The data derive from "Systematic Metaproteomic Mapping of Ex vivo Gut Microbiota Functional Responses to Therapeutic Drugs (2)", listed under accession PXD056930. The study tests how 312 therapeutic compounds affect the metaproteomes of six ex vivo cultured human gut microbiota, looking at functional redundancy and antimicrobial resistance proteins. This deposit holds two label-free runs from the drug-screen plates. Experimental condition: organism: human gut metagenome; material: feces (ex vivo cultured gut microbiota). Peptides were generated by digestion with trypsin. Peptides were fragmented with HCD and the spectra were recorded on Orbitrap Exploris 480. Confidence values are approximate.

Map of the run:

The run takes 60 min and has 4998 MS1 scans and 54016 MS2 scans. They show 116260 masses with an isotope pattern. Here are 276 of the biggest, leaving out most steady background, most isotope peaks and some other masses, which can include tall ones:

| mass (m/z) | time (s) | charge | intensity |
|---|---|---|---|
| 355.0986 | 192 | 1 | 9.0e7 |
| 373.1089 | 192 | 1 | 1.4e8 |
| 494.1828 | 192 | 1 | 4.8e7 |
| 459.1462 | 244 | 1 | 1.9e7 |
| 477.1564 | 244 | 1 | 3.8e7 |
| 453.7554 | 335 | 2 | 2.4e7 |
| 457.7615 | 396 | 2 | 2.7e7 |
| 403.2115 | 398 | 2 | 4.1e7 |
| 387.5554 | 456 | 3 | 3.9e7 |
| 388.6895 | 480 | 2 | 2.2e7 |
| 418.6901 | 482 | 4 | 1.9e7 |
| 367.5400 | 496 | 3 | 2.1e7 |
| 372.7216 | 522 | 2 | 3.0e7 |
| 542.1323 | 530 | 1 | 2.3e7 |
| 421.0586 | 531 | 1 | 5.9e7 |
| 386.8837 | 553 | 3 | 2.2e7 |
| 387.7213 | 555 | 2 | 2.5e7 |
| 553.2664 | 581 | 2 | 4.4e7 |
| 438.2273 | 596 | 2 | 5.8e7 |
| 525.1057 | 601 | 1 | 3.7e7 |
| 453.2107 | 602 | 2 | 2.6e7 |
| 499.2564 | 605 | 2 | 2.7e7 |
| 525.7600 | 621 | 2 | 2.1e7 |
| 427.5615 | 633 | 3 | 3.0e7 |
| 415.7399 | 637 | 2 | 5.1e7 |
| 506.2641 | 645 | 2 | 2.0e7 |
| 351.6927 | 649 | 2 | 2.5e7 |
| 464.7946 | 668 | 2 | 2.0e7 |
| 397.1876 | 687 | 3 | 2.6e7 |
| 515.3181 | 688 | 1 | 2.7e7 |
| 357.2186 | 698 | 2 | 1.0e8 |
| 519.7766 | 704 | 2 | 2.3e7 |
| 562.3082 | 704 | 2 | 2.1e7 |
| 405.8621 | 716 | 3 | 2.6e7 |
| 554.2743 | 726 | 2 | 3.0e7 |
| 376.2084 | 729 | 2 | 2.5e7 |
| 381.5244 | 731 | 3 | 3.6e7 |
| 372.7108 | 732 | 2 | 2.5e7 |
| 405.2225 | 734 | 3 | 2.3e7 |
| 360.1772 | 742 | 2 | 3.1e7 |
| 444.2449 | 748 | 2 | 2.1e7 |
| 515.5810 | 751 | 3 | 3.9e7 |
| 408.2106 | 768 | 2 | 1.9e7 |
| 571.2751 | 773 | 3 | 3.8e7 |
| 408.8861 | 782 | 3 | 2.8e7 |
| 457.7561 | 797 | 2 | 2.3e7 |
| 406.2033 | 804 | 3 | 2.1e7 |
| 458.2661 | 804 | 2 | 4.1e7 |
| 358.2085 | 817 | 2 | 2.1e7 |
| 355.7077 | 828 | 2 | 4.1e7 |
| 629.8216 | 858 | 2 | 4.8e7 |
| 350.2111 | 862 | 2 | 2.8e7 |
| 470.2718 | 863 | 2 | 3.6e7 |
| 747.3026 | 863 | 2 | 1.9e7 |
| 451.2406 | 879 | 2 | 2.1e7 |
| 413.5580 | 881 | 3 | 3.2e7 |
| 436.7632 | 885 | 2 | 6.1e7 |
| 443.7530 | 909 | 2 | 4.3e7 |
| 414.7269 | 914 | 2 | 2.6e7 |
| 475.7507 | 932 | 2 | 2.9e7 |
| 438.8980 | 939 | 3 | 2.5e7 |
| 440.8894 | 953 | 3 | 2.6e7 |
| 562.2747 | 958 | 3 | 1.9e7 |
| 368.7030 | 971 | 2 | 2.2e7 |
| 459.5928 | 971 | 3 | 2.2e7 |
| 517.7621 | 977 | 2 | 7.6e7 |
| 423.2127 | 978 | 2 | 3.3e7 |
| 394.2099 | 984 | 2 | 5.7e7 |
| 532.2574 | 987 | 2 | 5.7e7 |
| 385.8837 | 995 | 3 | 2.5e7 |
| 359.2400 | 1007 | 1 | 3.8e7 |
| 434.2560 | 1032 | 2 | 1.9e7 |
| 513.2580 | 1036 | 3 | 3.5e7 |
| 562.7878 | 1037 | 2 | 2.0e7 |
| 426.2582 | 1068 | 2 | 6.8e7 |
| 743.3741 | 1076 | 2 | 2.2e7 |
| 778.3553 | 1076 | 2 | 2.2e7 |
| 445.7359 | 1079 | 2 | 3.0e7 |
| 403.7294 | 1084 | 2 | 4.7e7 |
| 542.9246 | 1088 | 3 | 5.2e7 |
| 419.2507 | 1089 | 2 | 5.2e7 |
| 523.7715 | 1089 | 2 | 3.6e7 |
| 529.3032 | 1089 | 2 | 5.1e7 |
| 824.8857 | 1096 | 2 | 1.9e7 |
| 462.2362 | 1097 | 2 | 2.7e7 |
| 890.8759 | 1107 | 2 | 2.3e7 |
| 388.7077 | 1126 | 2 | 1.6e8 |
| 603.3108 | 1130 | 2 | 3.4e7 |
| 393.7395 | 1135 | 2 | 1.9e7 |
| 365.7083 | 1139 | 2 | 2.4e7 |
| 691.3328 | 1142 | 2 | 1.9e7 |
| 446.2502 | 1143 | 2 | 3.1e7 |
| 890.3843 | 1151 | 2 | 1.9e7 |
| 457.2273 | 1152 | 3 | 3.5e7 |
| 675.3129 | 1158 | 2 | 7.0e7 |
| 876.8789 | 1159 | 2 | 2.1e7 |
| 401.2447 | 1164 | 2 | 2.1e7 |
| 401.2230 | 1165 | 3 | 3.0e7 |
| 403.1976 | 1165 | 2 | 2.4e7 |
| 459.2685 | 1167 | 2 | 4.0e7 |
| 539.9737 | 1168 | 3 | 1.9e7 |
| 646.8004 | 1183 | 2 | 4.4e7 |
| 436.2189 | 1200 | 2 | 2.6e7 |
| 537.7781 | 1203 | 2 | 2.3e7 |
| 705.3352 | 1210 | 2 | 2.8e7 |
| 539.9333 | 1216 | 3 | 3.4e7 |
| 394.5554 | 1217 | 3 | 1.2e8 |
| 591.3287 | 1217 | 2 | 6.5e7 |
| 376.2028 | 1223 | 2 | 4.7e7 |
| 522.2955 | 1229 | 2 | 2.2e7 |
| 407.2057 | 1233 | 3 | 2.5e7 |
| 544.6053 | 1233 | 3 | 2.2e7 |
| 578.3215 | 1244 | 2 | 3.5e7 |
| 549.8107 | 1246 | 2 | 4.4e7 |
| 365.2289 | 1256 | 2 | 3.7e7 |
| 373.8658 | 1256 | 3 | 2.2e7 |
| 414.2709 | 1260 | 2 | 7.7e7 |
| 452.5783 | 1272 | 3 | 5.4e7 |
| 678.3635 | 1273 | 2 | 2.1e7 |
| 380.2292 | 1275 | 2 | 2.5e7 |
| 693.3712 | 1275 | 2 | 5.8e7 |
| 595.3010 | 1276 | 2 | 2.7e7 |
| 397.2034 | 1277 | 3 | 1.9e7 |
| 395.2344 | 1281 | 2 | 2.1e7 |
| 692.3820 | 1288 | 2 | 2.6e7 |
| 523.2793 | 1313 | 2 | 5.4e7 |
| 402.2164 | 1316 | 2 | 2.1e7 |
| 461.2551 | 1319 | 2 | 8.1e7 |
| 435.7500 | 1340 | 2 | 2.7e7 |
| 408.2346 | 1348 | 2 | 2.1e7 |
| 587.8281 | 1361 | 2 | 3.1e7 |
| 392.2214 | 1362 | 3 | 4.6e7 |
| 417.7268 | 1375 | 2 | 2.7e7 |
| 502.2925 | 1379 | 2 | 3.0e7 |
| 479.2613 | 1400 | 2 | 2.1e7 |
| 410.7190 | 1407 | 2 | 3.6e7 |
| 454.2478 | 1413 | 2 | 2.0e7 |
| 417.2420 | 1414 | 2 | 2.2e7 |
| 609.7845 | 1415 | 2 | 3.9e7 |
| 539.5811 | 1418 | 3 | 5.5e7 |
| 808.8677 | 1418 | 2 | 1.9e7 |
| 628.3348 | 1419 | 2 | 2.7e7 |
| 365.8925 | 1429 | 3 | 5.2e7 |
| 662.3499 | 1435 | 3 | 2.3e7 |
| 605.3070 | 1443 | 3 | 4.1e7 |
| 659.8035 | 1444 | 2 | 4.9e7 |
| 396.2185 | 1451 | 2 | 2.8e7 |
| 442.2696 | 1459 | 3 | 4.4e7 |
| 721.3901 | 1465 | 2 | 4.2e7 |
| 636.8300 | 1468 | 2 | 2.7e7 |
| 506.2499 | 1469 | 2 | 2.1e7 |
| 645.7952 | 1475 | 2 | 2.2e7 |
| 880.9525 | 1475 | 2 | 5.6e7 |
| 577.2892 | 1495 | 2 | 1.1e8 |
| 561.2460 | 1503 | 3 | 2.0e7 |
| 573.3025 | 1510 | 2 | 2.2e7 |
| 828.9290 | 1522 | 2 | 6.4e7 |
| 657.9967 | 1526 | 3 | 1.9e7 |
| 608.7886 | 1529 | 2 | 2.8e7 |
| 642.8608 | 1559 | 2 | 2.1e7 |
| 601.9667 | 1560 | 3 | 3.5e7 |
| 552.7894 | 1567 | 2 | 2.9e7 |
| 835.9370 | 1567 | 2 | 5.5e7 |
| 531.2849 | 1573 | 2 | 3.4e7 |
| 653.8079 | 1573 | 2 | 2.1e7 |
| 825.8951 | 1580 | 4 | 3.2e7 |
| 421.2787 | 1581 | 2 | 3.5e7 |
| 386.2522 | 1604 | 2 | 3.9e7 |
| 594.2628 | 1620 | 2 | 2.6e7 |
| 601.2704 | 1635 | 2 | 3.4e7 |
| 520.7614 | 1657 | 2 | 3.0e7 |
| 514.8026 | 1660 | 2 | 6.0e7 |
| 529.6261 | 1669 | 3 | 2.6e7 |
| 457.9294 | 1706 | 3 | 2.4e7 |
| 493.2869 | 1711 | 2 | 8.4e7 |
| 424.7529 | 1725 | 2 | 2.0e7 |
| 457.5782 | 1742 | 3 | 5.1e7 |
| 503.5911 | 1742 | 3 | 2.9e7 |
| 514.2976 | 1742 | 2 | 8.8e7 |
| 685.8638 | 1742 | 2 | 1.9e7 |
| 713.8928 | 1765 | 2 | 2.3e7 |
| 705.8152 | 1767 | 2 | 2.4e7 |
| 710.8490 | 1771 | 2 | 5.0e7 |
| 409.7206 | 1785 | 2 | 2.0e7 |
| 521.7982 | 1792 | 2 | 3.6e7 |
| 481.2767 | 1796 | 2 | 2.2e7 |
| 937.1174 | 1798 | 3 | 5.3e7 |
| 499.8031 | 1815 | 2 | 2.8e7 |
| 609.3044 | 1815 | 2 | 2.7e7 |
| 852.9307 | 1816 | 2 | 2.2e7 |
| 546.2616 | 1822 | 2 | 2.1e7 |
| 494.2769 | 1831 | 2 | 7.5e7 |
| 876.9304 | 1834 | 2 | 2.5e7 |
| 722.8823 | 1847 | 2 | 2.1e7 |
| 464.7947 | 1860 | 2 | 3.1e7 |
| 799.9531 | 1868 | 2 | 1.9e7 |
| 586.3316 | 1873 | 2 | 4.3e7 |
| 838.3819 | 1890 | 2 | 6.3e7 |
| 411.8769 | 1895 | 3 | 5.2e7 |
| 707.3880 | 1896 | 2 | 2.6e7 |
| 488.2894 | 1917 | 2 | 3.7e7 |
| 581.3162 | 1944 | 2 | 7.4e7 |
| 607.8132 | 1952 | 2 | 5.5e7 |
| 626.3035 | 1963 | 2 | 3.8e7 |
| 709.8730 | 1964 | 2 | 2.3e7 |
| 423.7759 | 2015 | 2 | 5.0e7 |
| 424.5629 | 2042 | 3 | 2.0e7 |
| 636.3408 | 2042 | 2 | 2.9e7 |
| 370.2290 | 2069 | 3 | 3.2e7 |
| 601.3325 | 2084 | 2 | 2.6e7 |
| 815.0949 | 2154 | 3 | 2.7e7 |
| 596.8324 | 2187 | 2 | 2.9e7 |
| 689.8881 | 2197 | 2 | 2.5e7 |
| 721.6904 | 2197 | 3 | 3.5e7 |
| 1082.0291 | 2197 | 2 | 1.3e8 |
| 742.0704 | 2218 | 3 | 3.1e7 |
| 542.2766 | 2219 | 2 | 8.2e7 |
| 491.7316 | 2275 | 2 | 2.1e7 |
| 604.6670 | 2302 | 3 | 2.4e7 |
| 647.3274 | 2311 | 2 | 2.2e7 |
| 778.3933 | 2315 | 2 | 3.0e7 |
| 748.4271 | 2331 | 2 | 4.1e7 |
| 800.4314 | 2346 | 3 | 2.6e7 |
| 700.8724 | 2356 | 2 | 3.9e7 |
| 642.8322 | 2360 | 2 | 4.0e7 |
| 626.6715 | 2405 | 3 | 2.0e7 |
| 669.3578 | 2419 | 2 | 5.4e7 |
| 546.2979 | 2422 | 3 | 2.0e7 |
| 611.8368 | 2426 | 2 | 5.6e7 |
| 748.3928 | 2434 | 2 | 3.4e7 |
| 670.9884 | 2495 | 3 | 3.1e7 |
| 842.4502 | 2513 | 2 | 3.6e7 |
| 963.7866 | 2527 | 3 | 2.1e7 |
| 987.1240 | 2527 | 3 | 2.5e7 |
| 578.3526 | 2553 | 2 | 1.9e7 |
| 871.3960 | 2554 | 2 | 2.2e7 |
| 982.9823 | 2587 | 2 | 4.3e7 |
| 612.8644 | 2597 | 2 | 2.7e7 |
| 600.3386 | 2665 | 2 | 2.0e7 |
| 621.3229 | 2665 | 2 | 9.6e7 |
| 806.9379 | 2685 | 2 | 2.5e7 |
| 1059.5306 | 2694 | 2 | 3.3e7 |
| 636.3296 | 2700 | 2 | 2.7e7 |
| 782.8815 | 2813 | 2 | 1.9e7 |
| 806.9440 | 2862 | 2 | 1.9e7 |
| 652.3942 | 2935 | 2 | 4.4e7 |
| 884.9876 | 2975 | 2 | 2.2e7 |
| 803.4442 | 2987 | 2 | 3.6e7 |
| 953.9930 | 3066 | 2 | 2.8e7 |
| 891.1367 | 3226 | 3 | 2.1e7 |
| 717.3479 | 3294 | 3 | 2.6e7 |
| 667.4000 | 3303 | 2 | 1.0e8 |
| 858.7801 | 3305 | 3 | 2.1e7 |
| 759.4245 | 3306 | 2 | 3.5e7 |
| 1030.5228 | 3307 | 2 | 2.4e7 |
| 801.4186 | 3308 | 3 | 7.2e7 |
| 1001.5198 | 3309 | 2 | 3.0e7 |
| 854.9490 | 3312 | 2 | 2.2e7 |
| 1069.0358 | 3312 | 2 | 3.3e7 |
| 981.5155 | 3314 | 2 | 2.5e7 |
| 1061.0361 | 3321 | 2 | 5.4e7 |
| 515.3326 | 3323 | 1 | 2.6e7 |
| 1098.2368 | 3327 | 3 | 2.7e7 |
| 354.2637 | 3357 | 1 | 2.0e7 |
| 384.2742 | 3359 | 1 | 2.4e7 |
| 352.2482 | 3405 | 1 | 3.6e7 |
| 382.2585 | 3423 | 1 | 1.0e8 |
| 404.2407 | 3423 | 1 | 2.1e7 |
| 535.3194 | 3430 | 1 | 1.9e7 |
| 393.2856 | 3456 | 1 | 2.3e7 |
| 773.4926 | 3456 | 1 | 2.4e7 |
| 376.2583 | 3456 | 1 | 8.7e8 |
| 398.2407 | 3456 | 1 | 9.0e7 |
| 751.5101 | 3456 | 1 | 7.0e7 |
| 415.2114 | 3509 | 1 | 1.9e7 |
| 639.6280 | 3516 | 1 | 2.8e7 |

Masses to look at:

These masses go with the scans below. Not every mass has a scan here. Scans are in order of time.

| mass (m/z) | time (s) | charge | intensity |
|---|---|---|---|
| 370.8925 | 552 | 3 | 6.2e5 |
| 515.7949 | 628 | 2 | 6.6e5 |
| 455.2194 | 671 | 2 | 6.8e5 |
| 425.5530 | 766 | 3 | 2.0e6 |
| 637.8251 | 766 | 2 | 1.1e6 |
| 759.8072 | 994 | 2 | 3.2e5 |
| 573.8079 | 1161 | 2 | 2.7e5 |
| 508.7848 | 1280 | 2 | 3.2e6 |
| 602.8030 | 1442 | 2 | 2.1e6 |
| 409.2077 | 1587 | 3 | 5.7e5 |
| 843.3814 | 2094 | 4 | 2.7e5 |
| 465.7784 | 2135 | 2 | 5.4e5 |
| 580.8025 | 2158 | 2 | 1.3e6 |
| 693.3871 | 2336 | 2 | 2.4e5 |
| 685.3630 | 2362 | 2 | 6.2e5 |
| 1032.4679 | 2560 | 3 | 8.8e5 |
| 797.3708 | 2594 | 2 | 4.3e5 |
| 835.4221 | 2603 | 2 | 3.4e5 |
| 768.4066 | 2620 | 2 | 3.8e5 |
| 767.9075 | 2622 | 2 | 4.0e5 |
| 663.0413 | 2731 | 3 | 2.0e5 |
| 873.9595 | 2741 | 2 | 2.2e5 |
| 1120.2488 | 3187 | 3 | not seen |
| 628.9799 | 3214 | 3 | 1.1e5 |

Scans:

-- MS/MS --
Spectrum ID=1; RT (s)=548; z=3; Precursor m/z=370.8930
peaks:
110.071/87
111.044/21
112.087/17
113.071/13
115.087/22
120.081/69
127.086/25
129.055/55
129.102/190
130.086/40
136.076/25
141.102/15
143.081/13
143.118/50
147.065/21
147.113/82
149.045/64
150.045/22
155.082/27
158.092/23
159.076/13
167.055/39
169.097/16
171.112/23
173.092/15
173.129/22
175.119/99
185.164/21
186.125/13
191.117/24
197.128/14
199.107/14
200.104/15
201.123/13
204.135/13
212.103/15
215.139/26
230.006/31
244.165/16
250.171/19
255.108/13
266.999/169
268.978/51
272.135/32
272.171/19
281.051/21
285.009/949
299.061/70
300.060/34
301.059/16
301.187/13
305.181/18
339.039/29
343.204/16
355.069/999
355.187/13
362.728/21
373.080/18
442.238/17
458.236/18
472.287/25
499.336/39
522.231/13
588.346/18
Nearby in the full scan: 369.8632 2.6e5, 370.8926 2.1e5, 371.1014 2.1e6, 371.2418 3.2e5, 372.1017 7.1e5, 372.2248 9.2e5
Explained peaks:
ion	m/z
y1 +K	147.113
y3 +SA	305.181
y4 +H	442.238
b2 +KG	186.125
y1-H2O	129.102
y1-NH3	130.086
y2-NH3	201.123
b2-NH3	169.097
b3-H2O^2+	141.102
imm. H	110.071
Best candidate: KGIVTAVHSAK (0.90)

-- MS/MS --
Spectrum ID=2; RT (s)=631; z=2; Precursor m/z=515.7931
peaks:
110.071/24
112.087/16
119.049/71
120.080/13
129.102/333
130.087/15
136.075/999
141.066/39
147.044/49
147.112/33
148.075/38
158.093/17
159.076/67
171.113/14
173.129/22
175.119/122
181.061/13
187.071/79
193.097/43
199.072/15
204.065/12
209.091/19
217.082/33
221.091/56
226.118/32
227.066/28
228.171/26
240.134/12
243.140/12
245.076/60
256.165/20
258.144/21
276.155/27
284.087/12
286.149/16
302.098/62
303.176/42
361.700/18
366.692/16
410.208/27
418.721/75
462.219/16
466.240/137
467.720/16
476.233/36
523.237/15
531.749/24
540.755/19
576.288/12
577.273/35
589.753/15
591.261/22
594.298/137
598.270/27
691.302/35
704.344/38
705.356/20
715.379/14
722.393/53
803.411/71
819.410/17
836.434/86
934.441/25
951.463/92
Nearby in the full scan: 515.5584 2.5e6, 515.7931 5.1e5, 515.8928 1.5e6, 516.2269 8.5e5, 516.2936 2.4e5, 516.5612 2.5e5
Explained peaks:
ion	m/z
y1 +K	147.112
y2 +E	276.155
y4 +AD	462.219
y5 +E	591.261
y6 +I	704.344
y7 +V	803.411
b2 +VK	228.171
y1-H2O	129.102
y1-NH3	130.087
y2-H2O	258.144
Best candidate: VKVIEADEK (0.90)

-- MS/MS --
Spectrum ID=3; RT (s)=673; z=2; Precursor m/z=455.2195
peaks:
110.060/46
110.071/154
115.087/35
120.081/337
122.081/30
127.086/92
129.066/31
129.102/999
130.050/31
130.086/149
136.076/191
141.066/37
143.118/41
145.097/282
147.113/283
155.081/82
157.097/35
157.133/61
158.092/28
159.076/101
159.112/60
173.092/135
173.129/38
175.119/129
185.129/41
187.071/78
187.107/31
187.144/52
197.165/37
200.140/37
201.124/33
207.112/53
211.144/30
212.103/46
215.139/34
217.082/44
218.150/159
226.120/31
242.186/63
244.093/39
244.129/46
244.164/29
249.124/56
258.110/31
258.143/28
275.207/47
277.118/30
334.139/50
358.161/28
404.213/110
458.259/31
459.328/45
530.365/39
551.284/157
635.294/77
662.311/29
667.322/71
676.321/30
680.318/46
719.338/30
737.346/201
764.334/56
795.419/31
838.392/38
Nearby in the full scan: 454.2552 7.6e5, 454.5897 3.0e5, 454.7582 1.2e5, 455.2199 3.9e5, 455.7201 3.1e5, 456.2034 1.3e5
Explained peaks:
ion	m/z
y1 +K	147.113
y2 +A	218.150
y4 +GE	404.213
y5 +F	551.284
y6 +E	680.318
y7 +G	737.346
y8 +T	838.392
b2 +AT	173.092
y1-H2O	129.102
y1-NH3	130.086
y2-H2O	200.140
y2-NH3	201.124
y6-H2O	662.311
y7-H2O	719.338
b2-H2O	155.081
b3-H2O	212.103
a2	145.097
GEA internal	258.110
GEF internal	334.139
imm. F	120.081
Best candidate: ATGEFGEAK (0.99)

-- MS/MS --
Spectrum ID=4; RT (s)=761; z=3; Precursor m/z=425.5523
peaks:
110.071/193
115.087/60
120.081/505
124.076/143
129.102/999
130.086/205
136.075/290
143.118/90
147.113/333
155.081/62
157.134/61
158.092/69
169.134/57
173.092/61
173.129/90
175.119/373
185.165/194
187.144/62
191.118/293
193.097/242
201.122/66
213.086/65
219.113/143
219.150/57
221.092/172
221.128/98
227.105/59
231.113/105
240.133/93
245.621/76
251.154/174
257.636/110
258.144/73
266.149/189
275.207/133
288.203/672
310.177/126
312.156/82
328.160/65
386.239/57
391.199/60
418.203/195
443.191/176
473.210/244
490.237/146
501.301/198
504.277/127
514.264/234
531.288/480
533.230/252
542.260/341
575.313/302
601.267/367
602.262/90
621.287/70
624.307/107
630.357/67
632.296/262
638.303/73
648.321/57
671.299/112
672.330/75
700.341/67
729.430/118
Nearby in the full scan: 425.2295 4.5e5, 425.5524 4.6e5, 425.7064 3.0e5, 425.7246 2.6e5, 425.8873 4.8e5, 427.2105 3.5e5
Explained peaks:
ion	m/z
y1 +R	175.119
y2 +I	288.203
y4 +TD	504.277
y5 +A	575.313
b4	473.210
b5 +Q	601.267
b6 +V	700.341
y1-NH3	158.092
b10-NH3^2+	542.260
Best candidate: SRNDQVATDIR (0.99)

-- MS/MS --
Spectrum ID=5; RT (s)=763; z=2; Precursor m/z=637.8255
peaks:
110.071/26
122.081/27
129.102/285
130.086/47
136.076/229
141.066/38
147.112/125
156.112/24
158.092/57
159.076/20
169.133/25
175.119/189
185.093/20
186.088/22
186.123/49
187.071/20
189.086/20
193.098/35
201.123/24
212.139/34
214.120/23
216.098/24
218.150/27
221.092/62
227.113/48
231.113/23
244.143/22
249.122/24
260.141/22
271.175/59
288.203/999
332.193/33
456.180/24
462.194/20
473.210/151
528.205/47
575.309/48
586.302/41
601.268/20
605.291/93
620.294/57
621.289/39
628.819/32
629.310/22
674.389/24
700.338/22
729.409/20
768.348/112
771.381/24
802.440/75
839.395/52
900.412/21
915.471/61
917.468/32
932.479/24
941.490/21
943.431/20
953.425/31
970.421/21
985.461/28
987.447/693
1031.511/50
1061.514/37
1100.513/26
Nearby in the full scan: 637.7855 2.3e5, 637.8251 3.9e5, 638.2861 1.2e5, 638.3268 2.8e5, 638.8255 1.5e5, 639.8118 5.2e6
Same neutral mass as scan 4, at another charge and at about the same time. Shared peaks include that scan's b4, b5, b6, y1, y2 and y5.
Explained peaks:
ion	m/z
y1 +R	175.119
y2 +I	288.203
y5 +ATD	575.309
y6 +V	674.389
y7 +Q	802.440
y8 +D	917.468
y9 +N	1031.511
b2 +SR	244.143
b4 +ND	473.210
b5 +Q	601.268
b6 +V	700.338
b7 +A	771.381
b9 +TD	987.447
y1-NH3	158.092
y2-NH3	271.175
b2-NH3	227.113
b4-NH3	456.180
b9-NH3	970.421
precursor-H2O^2+	628.819
precursor-NH3^2+	629.310
Best candidate: SRNDQVATDIR (0.99)

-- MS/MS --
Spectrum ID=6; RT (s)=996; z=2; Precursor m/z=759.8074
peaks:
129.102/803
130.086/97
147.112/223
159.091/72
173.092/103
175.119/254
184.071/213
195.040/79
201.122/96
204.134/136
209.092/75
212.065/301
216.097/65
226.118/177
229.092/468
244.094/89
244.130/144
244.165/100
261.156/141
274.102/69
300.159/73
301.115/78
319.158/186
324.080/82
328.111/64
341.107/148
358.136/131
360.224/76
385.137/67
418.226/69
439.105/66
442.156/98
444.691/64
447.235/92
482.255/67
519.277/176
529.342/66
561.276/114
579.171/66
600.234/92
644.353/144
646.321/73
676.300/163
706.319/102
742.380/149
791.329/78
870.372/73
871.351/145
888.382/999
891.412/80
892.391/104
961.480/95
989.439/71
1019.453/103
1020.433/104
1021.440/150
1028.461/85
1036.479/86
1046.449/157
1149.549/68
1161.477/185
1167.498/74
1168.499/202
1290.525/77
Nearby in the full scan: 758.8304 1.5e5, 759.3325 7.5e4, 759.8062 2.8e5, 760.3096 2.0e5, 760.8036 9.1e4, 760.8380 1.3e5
Explained peaks:
ion	m/z
y1 +K	147.112
y2 +N	261.156
y3 +W	447.235
y4 +N	561.276
y5 +D	676.300
y6 +D	791.329
y7 +P	888.382
y7^2+	444.691
y8 +T	989.439
y9 +G	1046.449
y10 +D	1161.477
y11 +E	1290.525
b2 +NN	229.092
b3 +E	358.136
y1-H2O	129.102
y1-NH3	130.086
y2-NH3	244.130
y7-H2O	870.372
y7-NH3	871.351
b2-NH3	212.065
b3-NH3	341.107
NE-CO internal	216.097
NE internal	244.094
DGT internal	274.102
PDD internal	328.111
PDDN internal	442.156
imm. W	159.091
Best candidate: NNEDGTPDDNWNK (0.99)

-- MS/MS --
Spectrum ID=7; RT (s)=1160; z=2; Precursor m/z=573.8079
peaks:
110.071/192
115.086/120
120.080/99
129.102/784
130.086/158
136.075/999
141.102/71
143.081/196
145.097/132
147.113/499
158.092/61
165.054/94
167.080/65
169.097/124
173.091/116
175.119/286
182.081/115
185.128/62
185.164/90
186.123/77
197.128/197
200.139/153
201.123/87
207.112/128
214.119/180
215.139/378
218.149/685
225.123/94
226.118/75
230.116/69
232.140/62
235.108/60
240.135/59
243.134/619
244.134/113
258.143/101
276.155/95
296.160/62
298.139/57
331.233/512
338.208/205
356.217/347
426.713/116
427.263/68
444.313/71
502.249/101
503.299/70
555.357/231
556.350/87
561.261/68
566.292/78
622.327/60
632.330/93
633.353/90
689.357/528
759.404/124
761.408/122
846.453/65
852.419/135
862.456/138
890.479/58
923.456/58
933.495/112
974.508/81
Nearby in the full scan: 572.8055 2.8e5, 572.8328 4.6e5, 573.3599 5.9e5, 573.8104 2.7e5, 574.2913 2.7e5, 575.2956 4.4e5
Explained peaks:
ion	m/z
y1 +R	175.119
y7	761.408
y8 +T	862.456
y9 +A	933.495
b2 +AA	143.081
b3 +A	214.119
y1-NH3	158.092
a2	115.086
a3	186.123
Best candidate: AAAATSSDIALR (0.75); else RGKITDAEEK (0.05)
Another sequence also explains some of the peaks.

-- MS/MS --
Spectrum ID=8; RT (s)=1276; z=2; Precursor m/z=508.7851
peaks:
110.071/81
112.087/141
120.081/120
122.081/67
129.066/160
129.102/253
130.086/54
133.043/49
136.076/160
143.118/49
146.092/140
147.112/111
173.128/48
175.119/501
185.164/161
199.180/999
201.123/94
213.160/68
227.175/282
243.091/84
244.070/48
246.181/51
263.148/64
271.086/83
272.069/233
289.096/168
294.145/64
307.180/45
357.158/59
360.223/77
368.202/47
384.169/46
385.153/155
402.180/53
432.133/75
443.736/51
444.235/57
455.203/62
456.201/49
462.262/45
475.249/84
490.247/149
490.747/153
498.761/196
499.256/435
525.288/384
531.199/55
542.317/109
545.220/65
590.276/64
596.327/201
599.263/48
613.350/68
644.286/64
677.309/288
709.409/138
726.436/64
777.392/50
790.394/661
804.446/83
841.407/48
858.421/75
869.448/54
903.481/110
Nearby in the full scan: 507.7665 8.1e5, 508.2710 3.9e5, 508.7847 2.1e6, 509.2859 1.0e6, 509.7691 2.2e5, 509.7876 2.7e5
Explained peaks:
ion	m/z
y1 +K	147.112
y2 +V	246.181
y3 +N	360.223
y4 +D	475.249
y5 +D	590.276
y6 +S	677.309
y7 +L	790.394
y8 +I	903.481
b2 +II	227.175
b5 +LSD	542.317
y1-H2O	129.102
y1-NH3	130.086
a2	199.180
SDDN internal	432.133
Best candidate: IILSDDNVK (0.99)

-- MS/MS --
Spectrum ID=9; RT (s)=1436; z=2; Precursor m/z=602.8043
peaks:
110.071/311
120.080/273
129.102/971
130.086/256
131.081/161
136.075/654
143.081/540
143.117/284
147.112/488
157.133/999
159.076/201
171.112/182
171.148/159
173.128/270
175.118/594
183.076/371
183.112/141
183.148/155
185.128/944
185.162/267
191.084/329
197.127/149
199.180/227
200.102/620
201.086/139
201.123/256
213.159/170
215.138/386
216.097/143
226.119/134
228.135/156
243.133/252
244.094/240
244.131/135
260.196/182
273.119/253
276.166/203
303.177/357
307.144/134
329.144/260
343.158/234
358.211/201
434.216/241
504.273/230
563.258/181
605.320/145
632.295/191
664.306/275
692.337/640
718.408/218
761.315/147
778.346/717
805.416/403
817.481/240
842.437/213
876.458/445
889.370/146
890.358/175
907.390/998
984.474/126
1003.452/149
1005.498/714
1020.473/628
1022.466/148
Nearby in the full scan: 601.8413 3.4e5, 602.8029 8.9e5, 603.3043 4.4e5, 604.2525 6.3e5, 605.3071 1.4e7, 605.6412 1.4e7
Explained peaks:
ion	m/z
y1 +R	175.118
y2 +T	276.166
y4 +VE	504.273
y6 +GM	692.337
y7 +L	805.416
y8 +A	876.458
y9 +E	1005.498
b2 +AQ	200.102
b3 +E	329.144
b2-NH3	183.076
Best candidate: AQEALGMVETR (0.99)

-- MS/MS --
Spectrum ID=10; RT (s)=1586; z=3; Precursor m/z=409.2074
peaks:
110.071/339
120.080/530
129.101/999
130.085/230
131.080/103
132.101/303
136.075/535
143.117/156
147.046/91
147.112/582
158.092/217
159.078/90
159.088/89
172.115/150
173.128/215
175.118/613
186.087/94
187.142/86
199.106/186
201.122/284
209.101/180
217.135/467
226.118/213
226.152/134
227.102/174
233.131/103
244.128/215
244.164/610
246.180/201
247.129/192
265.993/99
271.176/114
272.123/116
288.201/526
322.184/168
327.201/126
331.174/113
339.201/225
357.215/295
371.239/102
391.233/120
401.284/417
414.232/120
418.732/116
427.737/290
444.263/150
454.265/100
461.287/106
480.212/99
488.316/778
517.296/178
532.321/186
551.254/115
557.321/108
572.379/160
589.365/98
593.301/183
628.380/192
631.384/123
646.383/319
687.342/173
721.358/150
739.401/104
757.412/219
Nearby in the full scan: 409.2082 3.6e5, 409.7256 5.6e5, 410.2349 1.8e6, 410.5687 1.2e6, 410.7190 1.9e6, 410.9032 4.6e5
Explained peaks:
ion	m/z
y1 +K	147.112
y2 +P	244.164
y3 +F	391.233
b4	414.232
y1-H2O	129.101
y1-NH3	130.085
b4-NH3^2+	199.106
imm. F	120.080
imm. Y	136.075
Best candidate: KVDAEEYFPK (0.90)

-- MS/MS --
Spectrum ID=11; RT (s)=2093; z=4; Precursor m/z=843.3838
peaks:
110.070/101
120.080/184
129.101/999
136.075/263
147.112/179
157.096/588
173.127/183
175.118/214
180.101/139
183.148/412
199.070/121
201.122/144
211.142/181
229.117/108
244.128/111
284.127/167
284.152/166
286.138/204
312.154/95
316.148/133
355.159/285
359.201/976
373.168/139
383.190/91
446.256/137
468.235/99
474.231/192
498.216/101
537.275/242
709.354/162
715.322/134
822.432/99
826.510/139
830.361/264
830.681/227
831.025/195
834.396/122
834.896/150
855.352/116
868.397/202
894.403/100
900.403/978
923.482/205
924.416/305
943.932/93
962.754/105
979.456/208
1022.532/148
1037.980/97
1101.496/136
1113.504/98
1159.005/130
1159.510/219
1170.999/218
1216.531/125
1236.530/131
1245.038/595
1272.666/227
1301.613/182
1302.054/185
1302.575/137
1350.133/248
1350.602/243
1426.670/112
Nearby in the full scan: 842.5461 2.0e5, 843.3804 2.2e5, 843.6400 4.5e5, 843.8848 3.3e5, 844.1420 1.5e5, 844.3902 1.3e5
Explained peaks:
ion	m/z
y1 +R	175.118
y3 +PS	359.201
y4 +D	474.231
y7 +EHD	855.352
y12^2+	715.322
y16^2+	943.932
y17^2+ +A	979.456
y19^2+ +ED	1101.496
y20^2+ +D	1159.005
y21^2+ +D	1216.531
y22^2+ +G	1245.038
y22^3+	830.361
y24^3+ +PI	900.403
b2 +GV	157.096
b3 +E	286.138
b4 +S	373.168
y22-NH3^2+	1236.530
b4-H2O	355.159
b5-H2O	468.235
a2	129.101
SI-CO internal	173.127
PI-CO internal	183.148
SI internal	201.122
PI internal	211.142
VE internal	229.117
VES internal	316.148
PIGD internal	383.190
PIGDD internal	498.216
imm. H	110.070
imm. F	120.080
y20^2+ M+1	1159.510
Best candidate: GVESIDAPIGDDEDATKLDFVRGDEHDDPSR (0.90)

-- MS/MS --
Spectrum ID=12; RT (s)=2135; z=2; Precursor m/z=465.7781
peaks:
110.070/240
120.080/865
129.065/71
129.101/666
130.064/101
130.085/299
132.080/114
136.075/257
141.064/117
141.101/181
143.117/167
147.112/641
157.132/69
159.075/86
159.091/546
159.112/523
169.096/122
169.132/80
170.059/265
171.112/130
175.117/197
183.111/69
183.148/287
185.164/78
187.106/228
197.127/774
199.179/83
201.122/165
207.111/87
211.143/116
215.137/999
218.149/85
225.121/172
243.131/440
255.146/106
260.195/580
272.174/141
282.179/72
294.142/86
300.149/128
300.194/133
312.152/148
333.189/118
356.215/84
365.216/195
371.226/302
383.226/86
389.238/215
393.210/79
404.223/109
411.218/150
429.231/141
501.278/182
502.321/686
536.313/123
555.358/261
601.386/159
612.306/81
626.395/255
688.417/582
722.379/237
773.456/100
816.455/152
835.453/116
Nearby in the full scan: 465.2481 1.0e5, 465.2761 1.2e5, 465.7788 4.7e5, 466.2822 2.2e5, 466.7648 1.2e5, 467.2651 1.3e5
Explained peaks:
ion	m/z
y1 +K	147.112
y2 +L	260.195
y3 +E	389.238
y4 +L	502.321
y5 +V	601.386
y6 +S	688.417
b2 +EL	243.131
b4 +SV	429.231
y1-H2O	129.101
y1-NH3	130.085
y3-H2O	371.226
b2-H2O	225.121
b3-H2O	312.152
b4-H2O	411.218
a2	215.137
LEL internal	356.215
Best candidate: ELSVLELK (0.98)

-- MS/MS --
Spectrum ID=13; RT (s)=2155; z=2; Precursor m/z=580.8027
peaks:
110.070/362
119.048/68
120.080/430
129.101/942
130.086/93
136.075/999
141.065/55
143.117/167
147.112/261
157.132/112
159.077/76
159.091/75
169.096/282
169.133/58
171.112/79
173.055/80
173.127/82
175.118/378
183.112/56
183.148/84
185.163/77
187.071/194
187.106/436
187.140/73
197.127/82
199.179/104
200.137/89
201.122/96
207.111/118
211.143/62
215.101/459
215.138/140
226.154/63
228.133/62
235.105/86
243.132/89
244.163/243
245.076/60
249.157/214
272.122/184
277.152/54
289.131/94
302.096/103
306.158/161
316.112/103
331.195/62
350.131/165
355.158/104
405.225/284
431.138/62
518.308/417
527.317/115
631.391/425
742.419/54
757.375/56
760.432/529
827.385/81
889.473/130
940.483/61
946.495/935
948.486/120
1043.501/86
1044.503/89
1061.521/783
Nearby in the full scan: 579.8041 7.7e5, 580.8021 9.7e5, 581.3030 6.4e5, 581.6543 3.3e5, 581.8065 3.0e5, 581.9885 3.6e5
Explained peaks:
ion	m/z
y1 +R	175.118
y2 +M	306.158
y3 +V	405.225
y4 +L	518.308
y5 +L	631.391
y6 +E	760.432
y7 +E	889.473
y8 +G	946.495
y9 +D	1061.521
b2 +VD	215.101
b3 +G	272.122
y2-NH3	289.131
y6-H2O	742.419
y9-NH3	1044.503
a2	187.106
GE-CO internal	159.077
DG internal	173.055
GE internal	187.071
EL-CO internal	215.138
EL internal	243.132
DGE internal	302.096
GEE internal	316.112
DGEE internal	431.138
Best candidate: VDGEELLVMR (0.99)

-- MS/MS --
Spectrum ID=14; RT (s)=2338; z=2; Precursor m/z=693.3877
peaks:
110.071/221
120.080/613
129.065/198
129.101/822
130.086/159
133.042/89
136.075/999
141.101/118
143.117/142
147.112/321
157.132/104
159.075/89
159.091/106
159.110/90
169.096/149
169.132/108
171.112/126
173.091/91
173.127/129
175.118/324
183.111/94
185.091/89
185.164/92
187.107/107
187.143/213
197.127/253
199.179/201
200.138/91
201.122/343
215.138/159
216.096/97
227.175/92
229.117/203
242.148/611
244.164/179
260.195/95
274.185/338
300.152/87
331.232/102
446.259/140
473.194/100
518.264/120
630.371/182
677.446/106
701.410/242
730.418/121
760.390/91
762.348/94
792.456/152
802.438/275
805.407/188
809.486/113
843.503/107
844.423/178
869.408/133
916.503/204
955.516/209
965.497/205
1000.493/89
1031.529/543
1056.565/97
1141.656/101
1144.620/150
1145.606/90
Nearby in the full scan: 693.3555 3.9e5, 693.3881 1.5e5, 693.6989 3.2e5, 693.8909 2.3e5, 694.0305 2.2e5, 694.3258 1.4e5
Explained peaks:
ion	m/z
y1 +K	147.112
y2 +L	260.195
y3 +A	331.232
y4 +D	446.259
y6 +AI	630.371
y7 +A	701.410
y9 +SQ	916.503
y10 +D	1031.529
y11 +I	1144.620
b2 +GA	129.065
b3 +L	242.148
y1-H2O	129.101
y1-NH3	130.086
AID internal	300.152
Best candidate: GALIDSQAAIDALK (0.99)

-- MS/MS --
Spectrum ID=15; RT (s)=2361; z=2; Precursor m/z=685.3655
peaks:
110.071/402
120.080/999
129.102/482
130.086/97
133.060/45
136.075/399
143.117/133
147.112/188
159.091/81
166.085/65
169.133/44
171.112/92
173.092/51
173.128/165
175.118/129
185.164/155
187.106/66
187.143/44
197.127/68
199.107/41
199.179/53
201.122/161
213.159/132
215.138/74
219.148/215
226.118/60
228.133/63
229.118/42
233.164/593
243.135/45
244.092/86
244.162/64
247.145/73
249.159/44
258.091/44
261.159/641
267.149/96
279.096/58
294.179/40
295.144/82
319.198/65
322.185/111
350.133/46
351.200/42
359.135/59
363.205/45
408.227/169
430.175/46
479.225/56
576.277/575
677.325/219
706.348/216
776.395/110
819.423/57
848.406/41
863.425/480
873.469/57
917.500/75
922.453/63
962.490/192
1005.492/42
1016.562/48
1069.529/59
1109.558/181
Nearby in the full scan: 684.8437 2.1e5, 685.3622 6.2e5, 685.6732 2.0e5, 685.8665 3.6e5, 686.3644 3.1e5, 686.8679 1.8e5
Explained peaks:
ion	m/z
y1 +K	147.112
y3 +TA	319.198
y4 +C[Carbamidomethyl]	479.225
y5 +P	576.277
y6 +T	677.325
y7 +V	776.395
y8 +S	863.425
y9 +V	962.490
y10 +F	1109.558
b2 +IF	261.159
b3 +F	408.227
y1-H2O	129.102
y1-NH3	130.086
y2-NH3	201.122
a2	233.164
TP-CO internal	171.112
TA internal	173.092
VS internal	187.106
TP internal	199.107
FV-CO internal	219.148
FV internal	247.145
PC[Carbamidomethyl] internal	258.091
FF-CO internal	267.149
FF internal	295.144
TPC[Carbamidomethyl] internal	359.135
PC[Carbamidomethyl]TA internal	430.175
imm. F	120.080
Best candidate: IFFVSVTPC[Carbamidomethyl]TAK (0.99)

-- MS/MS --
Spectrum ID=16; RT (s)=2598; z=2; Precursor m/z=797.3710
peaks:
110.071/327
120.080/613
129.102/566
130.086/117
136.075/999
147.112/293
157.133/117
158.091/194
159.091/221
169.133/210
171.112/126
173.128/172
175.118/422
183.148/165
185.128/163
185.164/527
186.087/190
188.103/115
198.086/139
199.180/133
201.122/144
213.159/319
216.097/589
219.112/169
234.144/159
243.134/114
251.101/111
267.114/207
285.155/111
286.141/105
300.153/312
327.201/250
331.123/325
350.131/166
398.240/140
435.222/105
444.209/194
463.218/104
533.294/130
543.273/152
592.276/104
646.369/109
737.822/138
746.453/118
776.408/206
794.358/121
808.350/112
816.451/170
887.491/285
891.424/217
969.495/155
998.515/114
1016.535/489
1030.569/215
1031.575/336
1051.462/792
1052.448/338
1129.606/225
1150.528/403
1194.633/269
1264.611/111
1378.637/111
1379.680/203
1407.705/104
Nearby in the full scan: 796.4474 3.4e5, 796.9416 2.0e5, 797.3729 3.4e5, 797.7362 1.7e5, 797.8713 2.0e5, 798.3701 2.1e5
Explained peaks:
ion	m/z
y1 +R	175.118
y5	592.276
y7 +AI	776.408
y8 +D	891.424
y9 +C[Carbamidomethyl]	1051.462
y10 +V	1150.528
y12 +DL	1378.637
b2 +NT	216.097
b3 +D	331.123
b4 +L	444.209
b5 +V	543.273
y1-NH3	158.091
b2-H2O	198.086
a2	188.103
DAI internal	300.153
Best candidate: NTDLVC[Carbamidomethyl]DAINTAMR (0.99)

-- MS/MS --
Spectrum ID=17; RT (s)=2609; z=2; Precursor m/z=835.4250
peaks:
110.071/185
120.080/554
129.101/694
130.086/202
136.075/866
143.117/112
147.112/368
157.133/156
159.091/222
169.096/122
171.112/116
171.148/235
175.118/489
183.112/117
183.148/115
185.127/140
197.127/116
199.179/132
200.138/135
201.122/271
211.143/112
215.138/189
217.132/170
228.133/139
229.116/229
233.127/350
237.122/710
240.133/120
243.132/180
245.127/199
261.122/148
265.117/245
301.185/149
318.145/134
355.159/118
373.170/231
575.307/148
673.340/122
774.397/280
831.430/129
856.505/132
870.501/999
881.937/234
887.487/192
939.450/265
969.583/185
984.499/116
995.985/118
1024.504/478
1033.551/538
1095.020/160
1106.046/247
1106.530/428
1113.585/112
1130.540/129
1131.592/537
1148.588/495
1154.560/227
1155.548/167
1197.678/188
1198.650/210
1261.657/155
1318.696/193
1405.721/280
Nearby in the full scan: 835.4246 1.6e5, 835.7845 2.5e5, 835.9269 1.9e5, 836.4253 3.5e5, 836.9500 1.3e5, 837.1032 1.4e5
Explained peaks:
ion	m/z
y1 +R	175.118
y8	870.501
y9 +Y	1033.551
y10 +D	1148.588
y11 +L	1261.657
y12 +G	1318.696
y13 +S	1405.721
b2 +TY	265.117
a2	237.122
SGLD internal	373.170
imm. Y	136.075
Best candidate: TYSGLDYPSLEAVVR (0.99)

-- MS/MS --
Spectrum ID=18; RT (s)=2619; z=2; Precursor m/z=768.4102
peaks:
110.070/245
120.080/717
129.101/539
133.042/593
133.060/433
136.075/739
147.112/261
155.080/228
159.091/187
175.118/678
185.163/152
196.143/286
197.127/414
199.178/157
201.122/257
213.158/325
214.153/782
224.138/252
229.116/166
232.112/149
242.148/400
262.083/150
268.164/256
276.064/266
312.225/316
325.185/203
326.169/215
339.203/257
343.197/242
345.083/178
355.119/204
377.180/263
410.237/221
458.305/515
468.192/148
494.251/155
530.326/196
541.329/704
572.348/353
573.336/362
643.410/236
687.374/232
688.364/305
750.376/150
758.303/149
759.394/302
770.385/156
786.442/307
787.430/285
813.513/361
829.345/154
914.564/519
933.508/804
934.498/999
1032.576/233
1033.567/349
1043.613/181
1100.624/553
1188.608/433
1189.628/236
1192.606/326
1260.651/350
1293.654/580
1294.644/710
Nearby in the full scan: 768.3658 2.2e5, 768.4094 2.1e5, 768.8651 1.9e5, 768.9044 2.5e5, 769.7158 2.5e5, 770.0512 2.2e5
Explained peaks:
ion	m/z
y1 +R	175.118
y4 +GLL	458.305
y5 +N	572.348
y6 +D	687.374
y7 +V	786.442
y8 +F	933.508
y9 +V	1032.576
y10 +C[Carbamidomethyl]	1192.606
y11 +T	1293.654
b2 +QL	242.148
b3 +T	343.197
b2-H2O	224.138
b3-H2O	325.185
b3-NH3	326.169
a2	214.153
precursor-NH3^2+	759.394
imm. F	120.080
imm. C(cam)	133.042
Best candidate: QLTC[Carbamidomethyl]VFVDNGLLR isolated at M+1 (0.99)

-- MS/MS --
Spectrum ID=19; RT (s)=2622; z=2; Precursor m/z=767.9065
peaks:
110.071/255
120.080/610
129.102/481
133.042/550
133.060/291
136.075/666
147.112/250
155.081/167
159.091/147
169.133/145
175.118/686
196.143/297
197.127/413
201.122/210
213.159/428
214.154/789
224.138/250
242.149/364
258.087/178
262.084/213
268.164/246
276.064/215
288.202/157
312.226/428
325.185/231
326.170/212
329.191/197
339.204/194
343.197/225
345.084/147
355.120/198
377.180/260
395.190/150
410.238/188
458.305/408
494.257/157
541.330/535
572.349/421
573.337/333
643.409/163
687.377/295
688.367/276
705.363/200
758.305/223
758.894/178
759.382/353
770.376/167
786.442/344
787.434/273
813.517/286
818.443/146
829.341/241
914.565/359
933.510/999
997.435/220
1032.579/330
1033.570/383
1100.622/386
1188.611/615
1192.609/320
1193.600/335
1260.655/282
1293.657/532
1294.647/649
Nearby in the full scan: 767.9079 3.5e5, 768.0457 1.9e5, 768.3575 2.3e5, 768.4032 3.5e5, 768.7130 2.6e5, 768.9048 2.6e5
Explained peaks:
ion	m/z
y1 +R	175.118
y2 +L	288.202
y4 +GL	458.305
y5 +N	572.349
y6 +D	687.377
y7 +V	786.442
y8 +F	933.510
y9 +V	1032.579
y10 +C[Carbamidomethyl]	1192.609
y11 +T	1293.657
b2 +QL	242.149
b3 +T	343.197
b2-H2O	224.138
b3-H2O	325.185
b3-NH3	326.170
a2	214.154
precursor-H2O^2+	758.894
precursor-NH3^2+	759.382
imm. F	120.080
imm. C(cam)	133.042
Best candidate: QLTC[Carbamidomethyl]VFVDNGLLR (0.99)
Probably mixed in: HFADTADAVSVPC[Carbamidomethyl]ILYNVPGR, 3+, precursor 768.04. Ions: y3 329.191, y6 705.363, b7 758.305, y7 818.443, b8 829.341, y10 1188.611

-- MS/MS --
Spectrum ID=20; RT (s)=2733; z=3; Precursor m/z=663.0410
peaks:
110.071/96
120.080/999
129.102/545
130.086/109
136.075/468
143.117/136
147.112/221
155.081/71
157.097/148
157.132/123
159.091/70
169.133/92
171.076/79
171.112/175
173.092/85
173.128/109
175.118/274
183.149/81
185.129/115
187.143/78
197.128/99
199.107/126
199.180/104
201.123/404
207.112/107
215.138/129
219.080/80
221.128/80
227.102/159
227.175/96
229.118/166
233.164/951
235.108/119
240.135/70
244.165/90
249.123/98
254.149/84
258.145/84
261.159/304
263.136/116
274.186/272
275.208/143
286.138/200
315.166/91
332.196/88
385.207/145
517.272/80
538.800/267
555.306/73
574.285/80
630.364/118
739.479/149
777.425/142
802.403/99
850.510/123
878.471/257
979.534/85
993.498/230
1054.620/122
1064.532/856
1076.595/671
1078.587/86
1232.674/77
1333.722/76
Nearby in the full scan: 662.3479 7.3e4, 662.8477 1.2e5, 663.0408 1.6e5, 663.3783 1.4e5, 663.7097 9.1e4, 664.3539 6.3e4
Explained peaks:
ion	m/z
y1 +K	147.112
y2 +K	275.208
y7	850.510
y8 +E	979.534
y9 +P	1076.595
y9^2+	538.800
y11 +GV	1232.674
y12 +T	1333.722
b2 +VG	157.097
b4 +LD	385.207
b6 +LG	555.306
y1-NH3	130.086
a2	129.102
GVT-H2O internal	240.135
GVP internal	254.149
GVT internal	258.145
GLD internal	286.138
GVTG internal	315.166
PETFV internal	574.285
imm. F	120.080
Best candidate: VGLDLGVTGVPETFVIDKK (0.99)
Probably mixed in: FIADTFLQDVR, 2+, precursor 662.85. Ions: y1 175.118, b2 261.159, y2 274.186, b3 332.196, y4 517.272, y6 777.425, y7 878.471, y8 993.498, y9 1064.532

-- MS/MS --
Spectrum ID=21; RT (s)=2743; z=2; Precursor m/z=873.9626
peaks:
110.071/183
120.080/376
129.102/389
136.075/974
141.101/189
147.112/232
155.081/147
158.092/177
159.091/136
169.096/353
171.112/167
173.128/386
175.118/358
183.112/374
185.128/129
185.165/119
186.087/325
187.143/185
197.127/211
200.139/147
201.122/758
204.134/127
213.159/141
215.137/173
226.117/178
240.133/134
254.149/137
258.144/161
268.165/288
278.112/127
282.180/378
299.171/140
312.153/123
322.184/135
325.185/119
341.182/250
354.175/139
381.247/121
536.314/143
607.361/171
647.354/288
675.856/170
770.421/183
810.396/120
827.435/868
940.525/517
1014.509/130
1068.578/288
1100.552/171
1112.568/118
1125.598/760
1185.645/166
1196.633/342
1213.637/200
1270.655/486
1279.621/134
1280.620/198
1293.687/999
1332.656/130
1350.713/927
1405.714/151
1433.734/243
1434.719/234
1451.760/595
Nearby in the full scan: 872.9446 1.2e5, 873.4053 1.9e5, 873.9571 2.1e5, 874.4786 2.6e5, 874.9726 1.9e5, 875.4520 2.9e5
Explained peaks: none made
Best candidate: unassigned

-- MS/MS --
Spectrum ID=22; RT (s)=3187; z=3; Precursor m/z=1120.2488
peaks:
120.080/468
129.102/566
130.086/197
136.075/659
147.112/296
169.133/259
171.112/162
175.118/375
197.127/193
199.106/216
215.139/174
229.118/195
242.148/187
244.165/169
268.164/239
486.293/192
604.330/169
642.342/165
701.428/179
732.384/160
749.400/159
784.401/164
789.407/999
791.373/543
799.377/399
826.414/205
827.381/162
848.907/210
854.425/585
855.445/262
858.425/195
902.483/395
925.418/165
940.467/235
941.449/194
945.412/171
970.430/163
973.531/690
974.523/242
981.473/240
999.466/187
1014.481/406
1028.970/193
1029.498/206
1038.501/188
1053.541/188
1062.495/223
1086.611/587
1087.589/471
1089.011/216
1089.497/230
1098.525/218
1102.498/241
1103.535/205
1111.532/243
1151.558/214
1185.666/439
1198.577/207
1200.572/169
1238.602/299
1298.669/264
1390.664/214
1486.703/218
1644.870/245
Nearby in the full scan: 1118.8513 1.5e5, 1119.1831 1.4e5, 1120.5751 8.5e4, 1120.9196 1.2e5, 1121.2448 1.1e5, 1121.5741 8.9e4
Explained peaks:
ion	m/z
y1 +K	147.112
y5	604.330
y6 +Q	732.384
y7 +G	789.407
y8 +L	902.483
y9 +A	973.531
y10 +L	1086.611
y11 +V	1185.666
y16	1644.870
b2 +LD	229.118
b8	854.425
b12	1238.602
y1-H2O	129.102
y1-NH3	130.086
b15-H2O^2+	799.377
b16-H2O^2+	848.907
b20-H2O^2+	1028.970
ALG internal	242.148
imm. F	120.080
Best candidate: LDESGRPVPTGEFETVSADSVVLALGQETNLK (0.90)

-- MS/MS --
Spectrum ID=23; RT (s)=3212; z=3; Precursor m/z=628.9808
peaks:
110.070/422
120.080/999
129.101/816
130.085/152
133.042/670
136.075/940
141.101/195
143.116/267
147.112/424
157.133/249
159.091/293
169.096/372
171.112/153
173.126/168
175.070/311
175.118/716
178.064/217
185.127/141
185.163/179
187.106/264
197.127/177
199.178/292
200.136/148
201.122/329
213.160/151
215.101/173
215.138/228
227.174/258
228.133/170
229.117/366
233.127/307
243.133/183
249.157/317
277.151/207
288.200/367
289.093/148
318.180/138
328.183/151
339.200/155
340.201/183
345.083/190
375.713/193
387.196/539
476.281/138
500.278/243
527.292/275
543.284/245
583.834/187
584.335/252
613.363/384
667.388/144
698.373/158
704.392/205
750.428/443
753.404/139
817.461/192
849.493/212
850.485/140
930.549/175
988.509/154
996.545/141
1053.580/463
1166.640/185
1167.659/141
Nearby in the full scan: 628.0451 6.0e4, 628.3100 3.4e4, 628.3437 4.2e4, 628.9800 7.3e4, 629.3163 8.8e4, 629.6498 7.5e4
Explained peaks:
ion	m/z
y1 +R	175.118
y3 +PD	387.196
y4 +I	500.278
y5 +L	613.363
y6 +H	750.428
y6^2+	375.713
y7 +V	849.493
y8 +F	996.545
y9 +G	1053.580
y9^2+	527.292
y10^2+ +L	583.834
y13-NH3^2+	753.404
b3-H2O	345.083
a2	175.070
LGF internal	318.180
imm. H	110.070
imm. F	120.080
imm. C(cam)	133.042
y10^2+ M+1	584.335
Best candidate: DSC[Carbamidomethyl]QDLLGFVHLIPDR (0.99)
Probably mixed in: DVIILLDSITR, 2+, precursor 629.37. Ions: b2 215.101, b3 328.183, y4 476.281, y6 704.392, y8 930.549

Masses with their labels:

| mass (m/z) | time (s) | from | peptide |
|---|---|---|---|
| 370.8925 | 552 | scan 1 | KGIVTAVHSAK |
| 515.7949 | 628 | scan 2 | VKVIEADEK |
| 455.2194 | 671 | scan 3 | ATGEFGEAK |
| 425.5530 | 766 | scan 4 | SRNDQVATDIR |
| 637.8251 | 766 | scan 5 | SRNDQVATDIR |
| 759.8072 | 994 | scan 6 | NNEDGTPDDNWNK |
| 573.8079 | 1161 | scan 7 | AAAATSSDIALR (uncertain) |
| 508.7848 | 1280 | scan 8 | IILSDDNVK |
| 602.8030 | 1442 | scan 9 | AQEALGMVETR |
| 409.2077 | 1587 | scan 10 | KVDAEEYFPK |
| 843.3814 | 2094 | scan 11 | GVESIDAPIGDDEDATKLDFVRGDEHDDPSR |
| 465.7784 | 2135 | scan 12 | ELSVLELK |
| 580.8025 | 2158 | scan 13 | VDGEELLVMR |
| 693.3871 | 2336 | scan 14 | GALIDSQAAIDALK |
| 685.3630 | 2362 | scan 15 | IFFVSVTPC[Carbamidomethyl]TAK |
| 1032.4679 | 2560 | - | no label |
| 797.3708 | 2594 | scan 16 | NTDLVC[Carbamidomethyl]DAINTAMR |
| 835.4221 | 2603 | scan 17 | TYSGLDYPSLEAVVR |
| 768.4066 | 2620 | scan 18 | QLTC[Carbamidomethyl]VFVDNGLLR isolated at M+1 |
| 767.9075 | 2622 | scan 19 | QLTC[Carbamidomethyl]VFVDNGLLR |
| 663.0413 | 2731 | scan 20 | VGLDLGVTGVPETFVIDKK |
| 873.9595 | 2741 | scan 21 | no label |
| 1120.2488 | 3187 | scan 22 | LDESGRPVPTGEFETVSADSVVLALGQETNLK |
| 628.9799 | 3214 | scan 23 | DSC[Carbamidomethyl]QDLLGFVHLIPDR |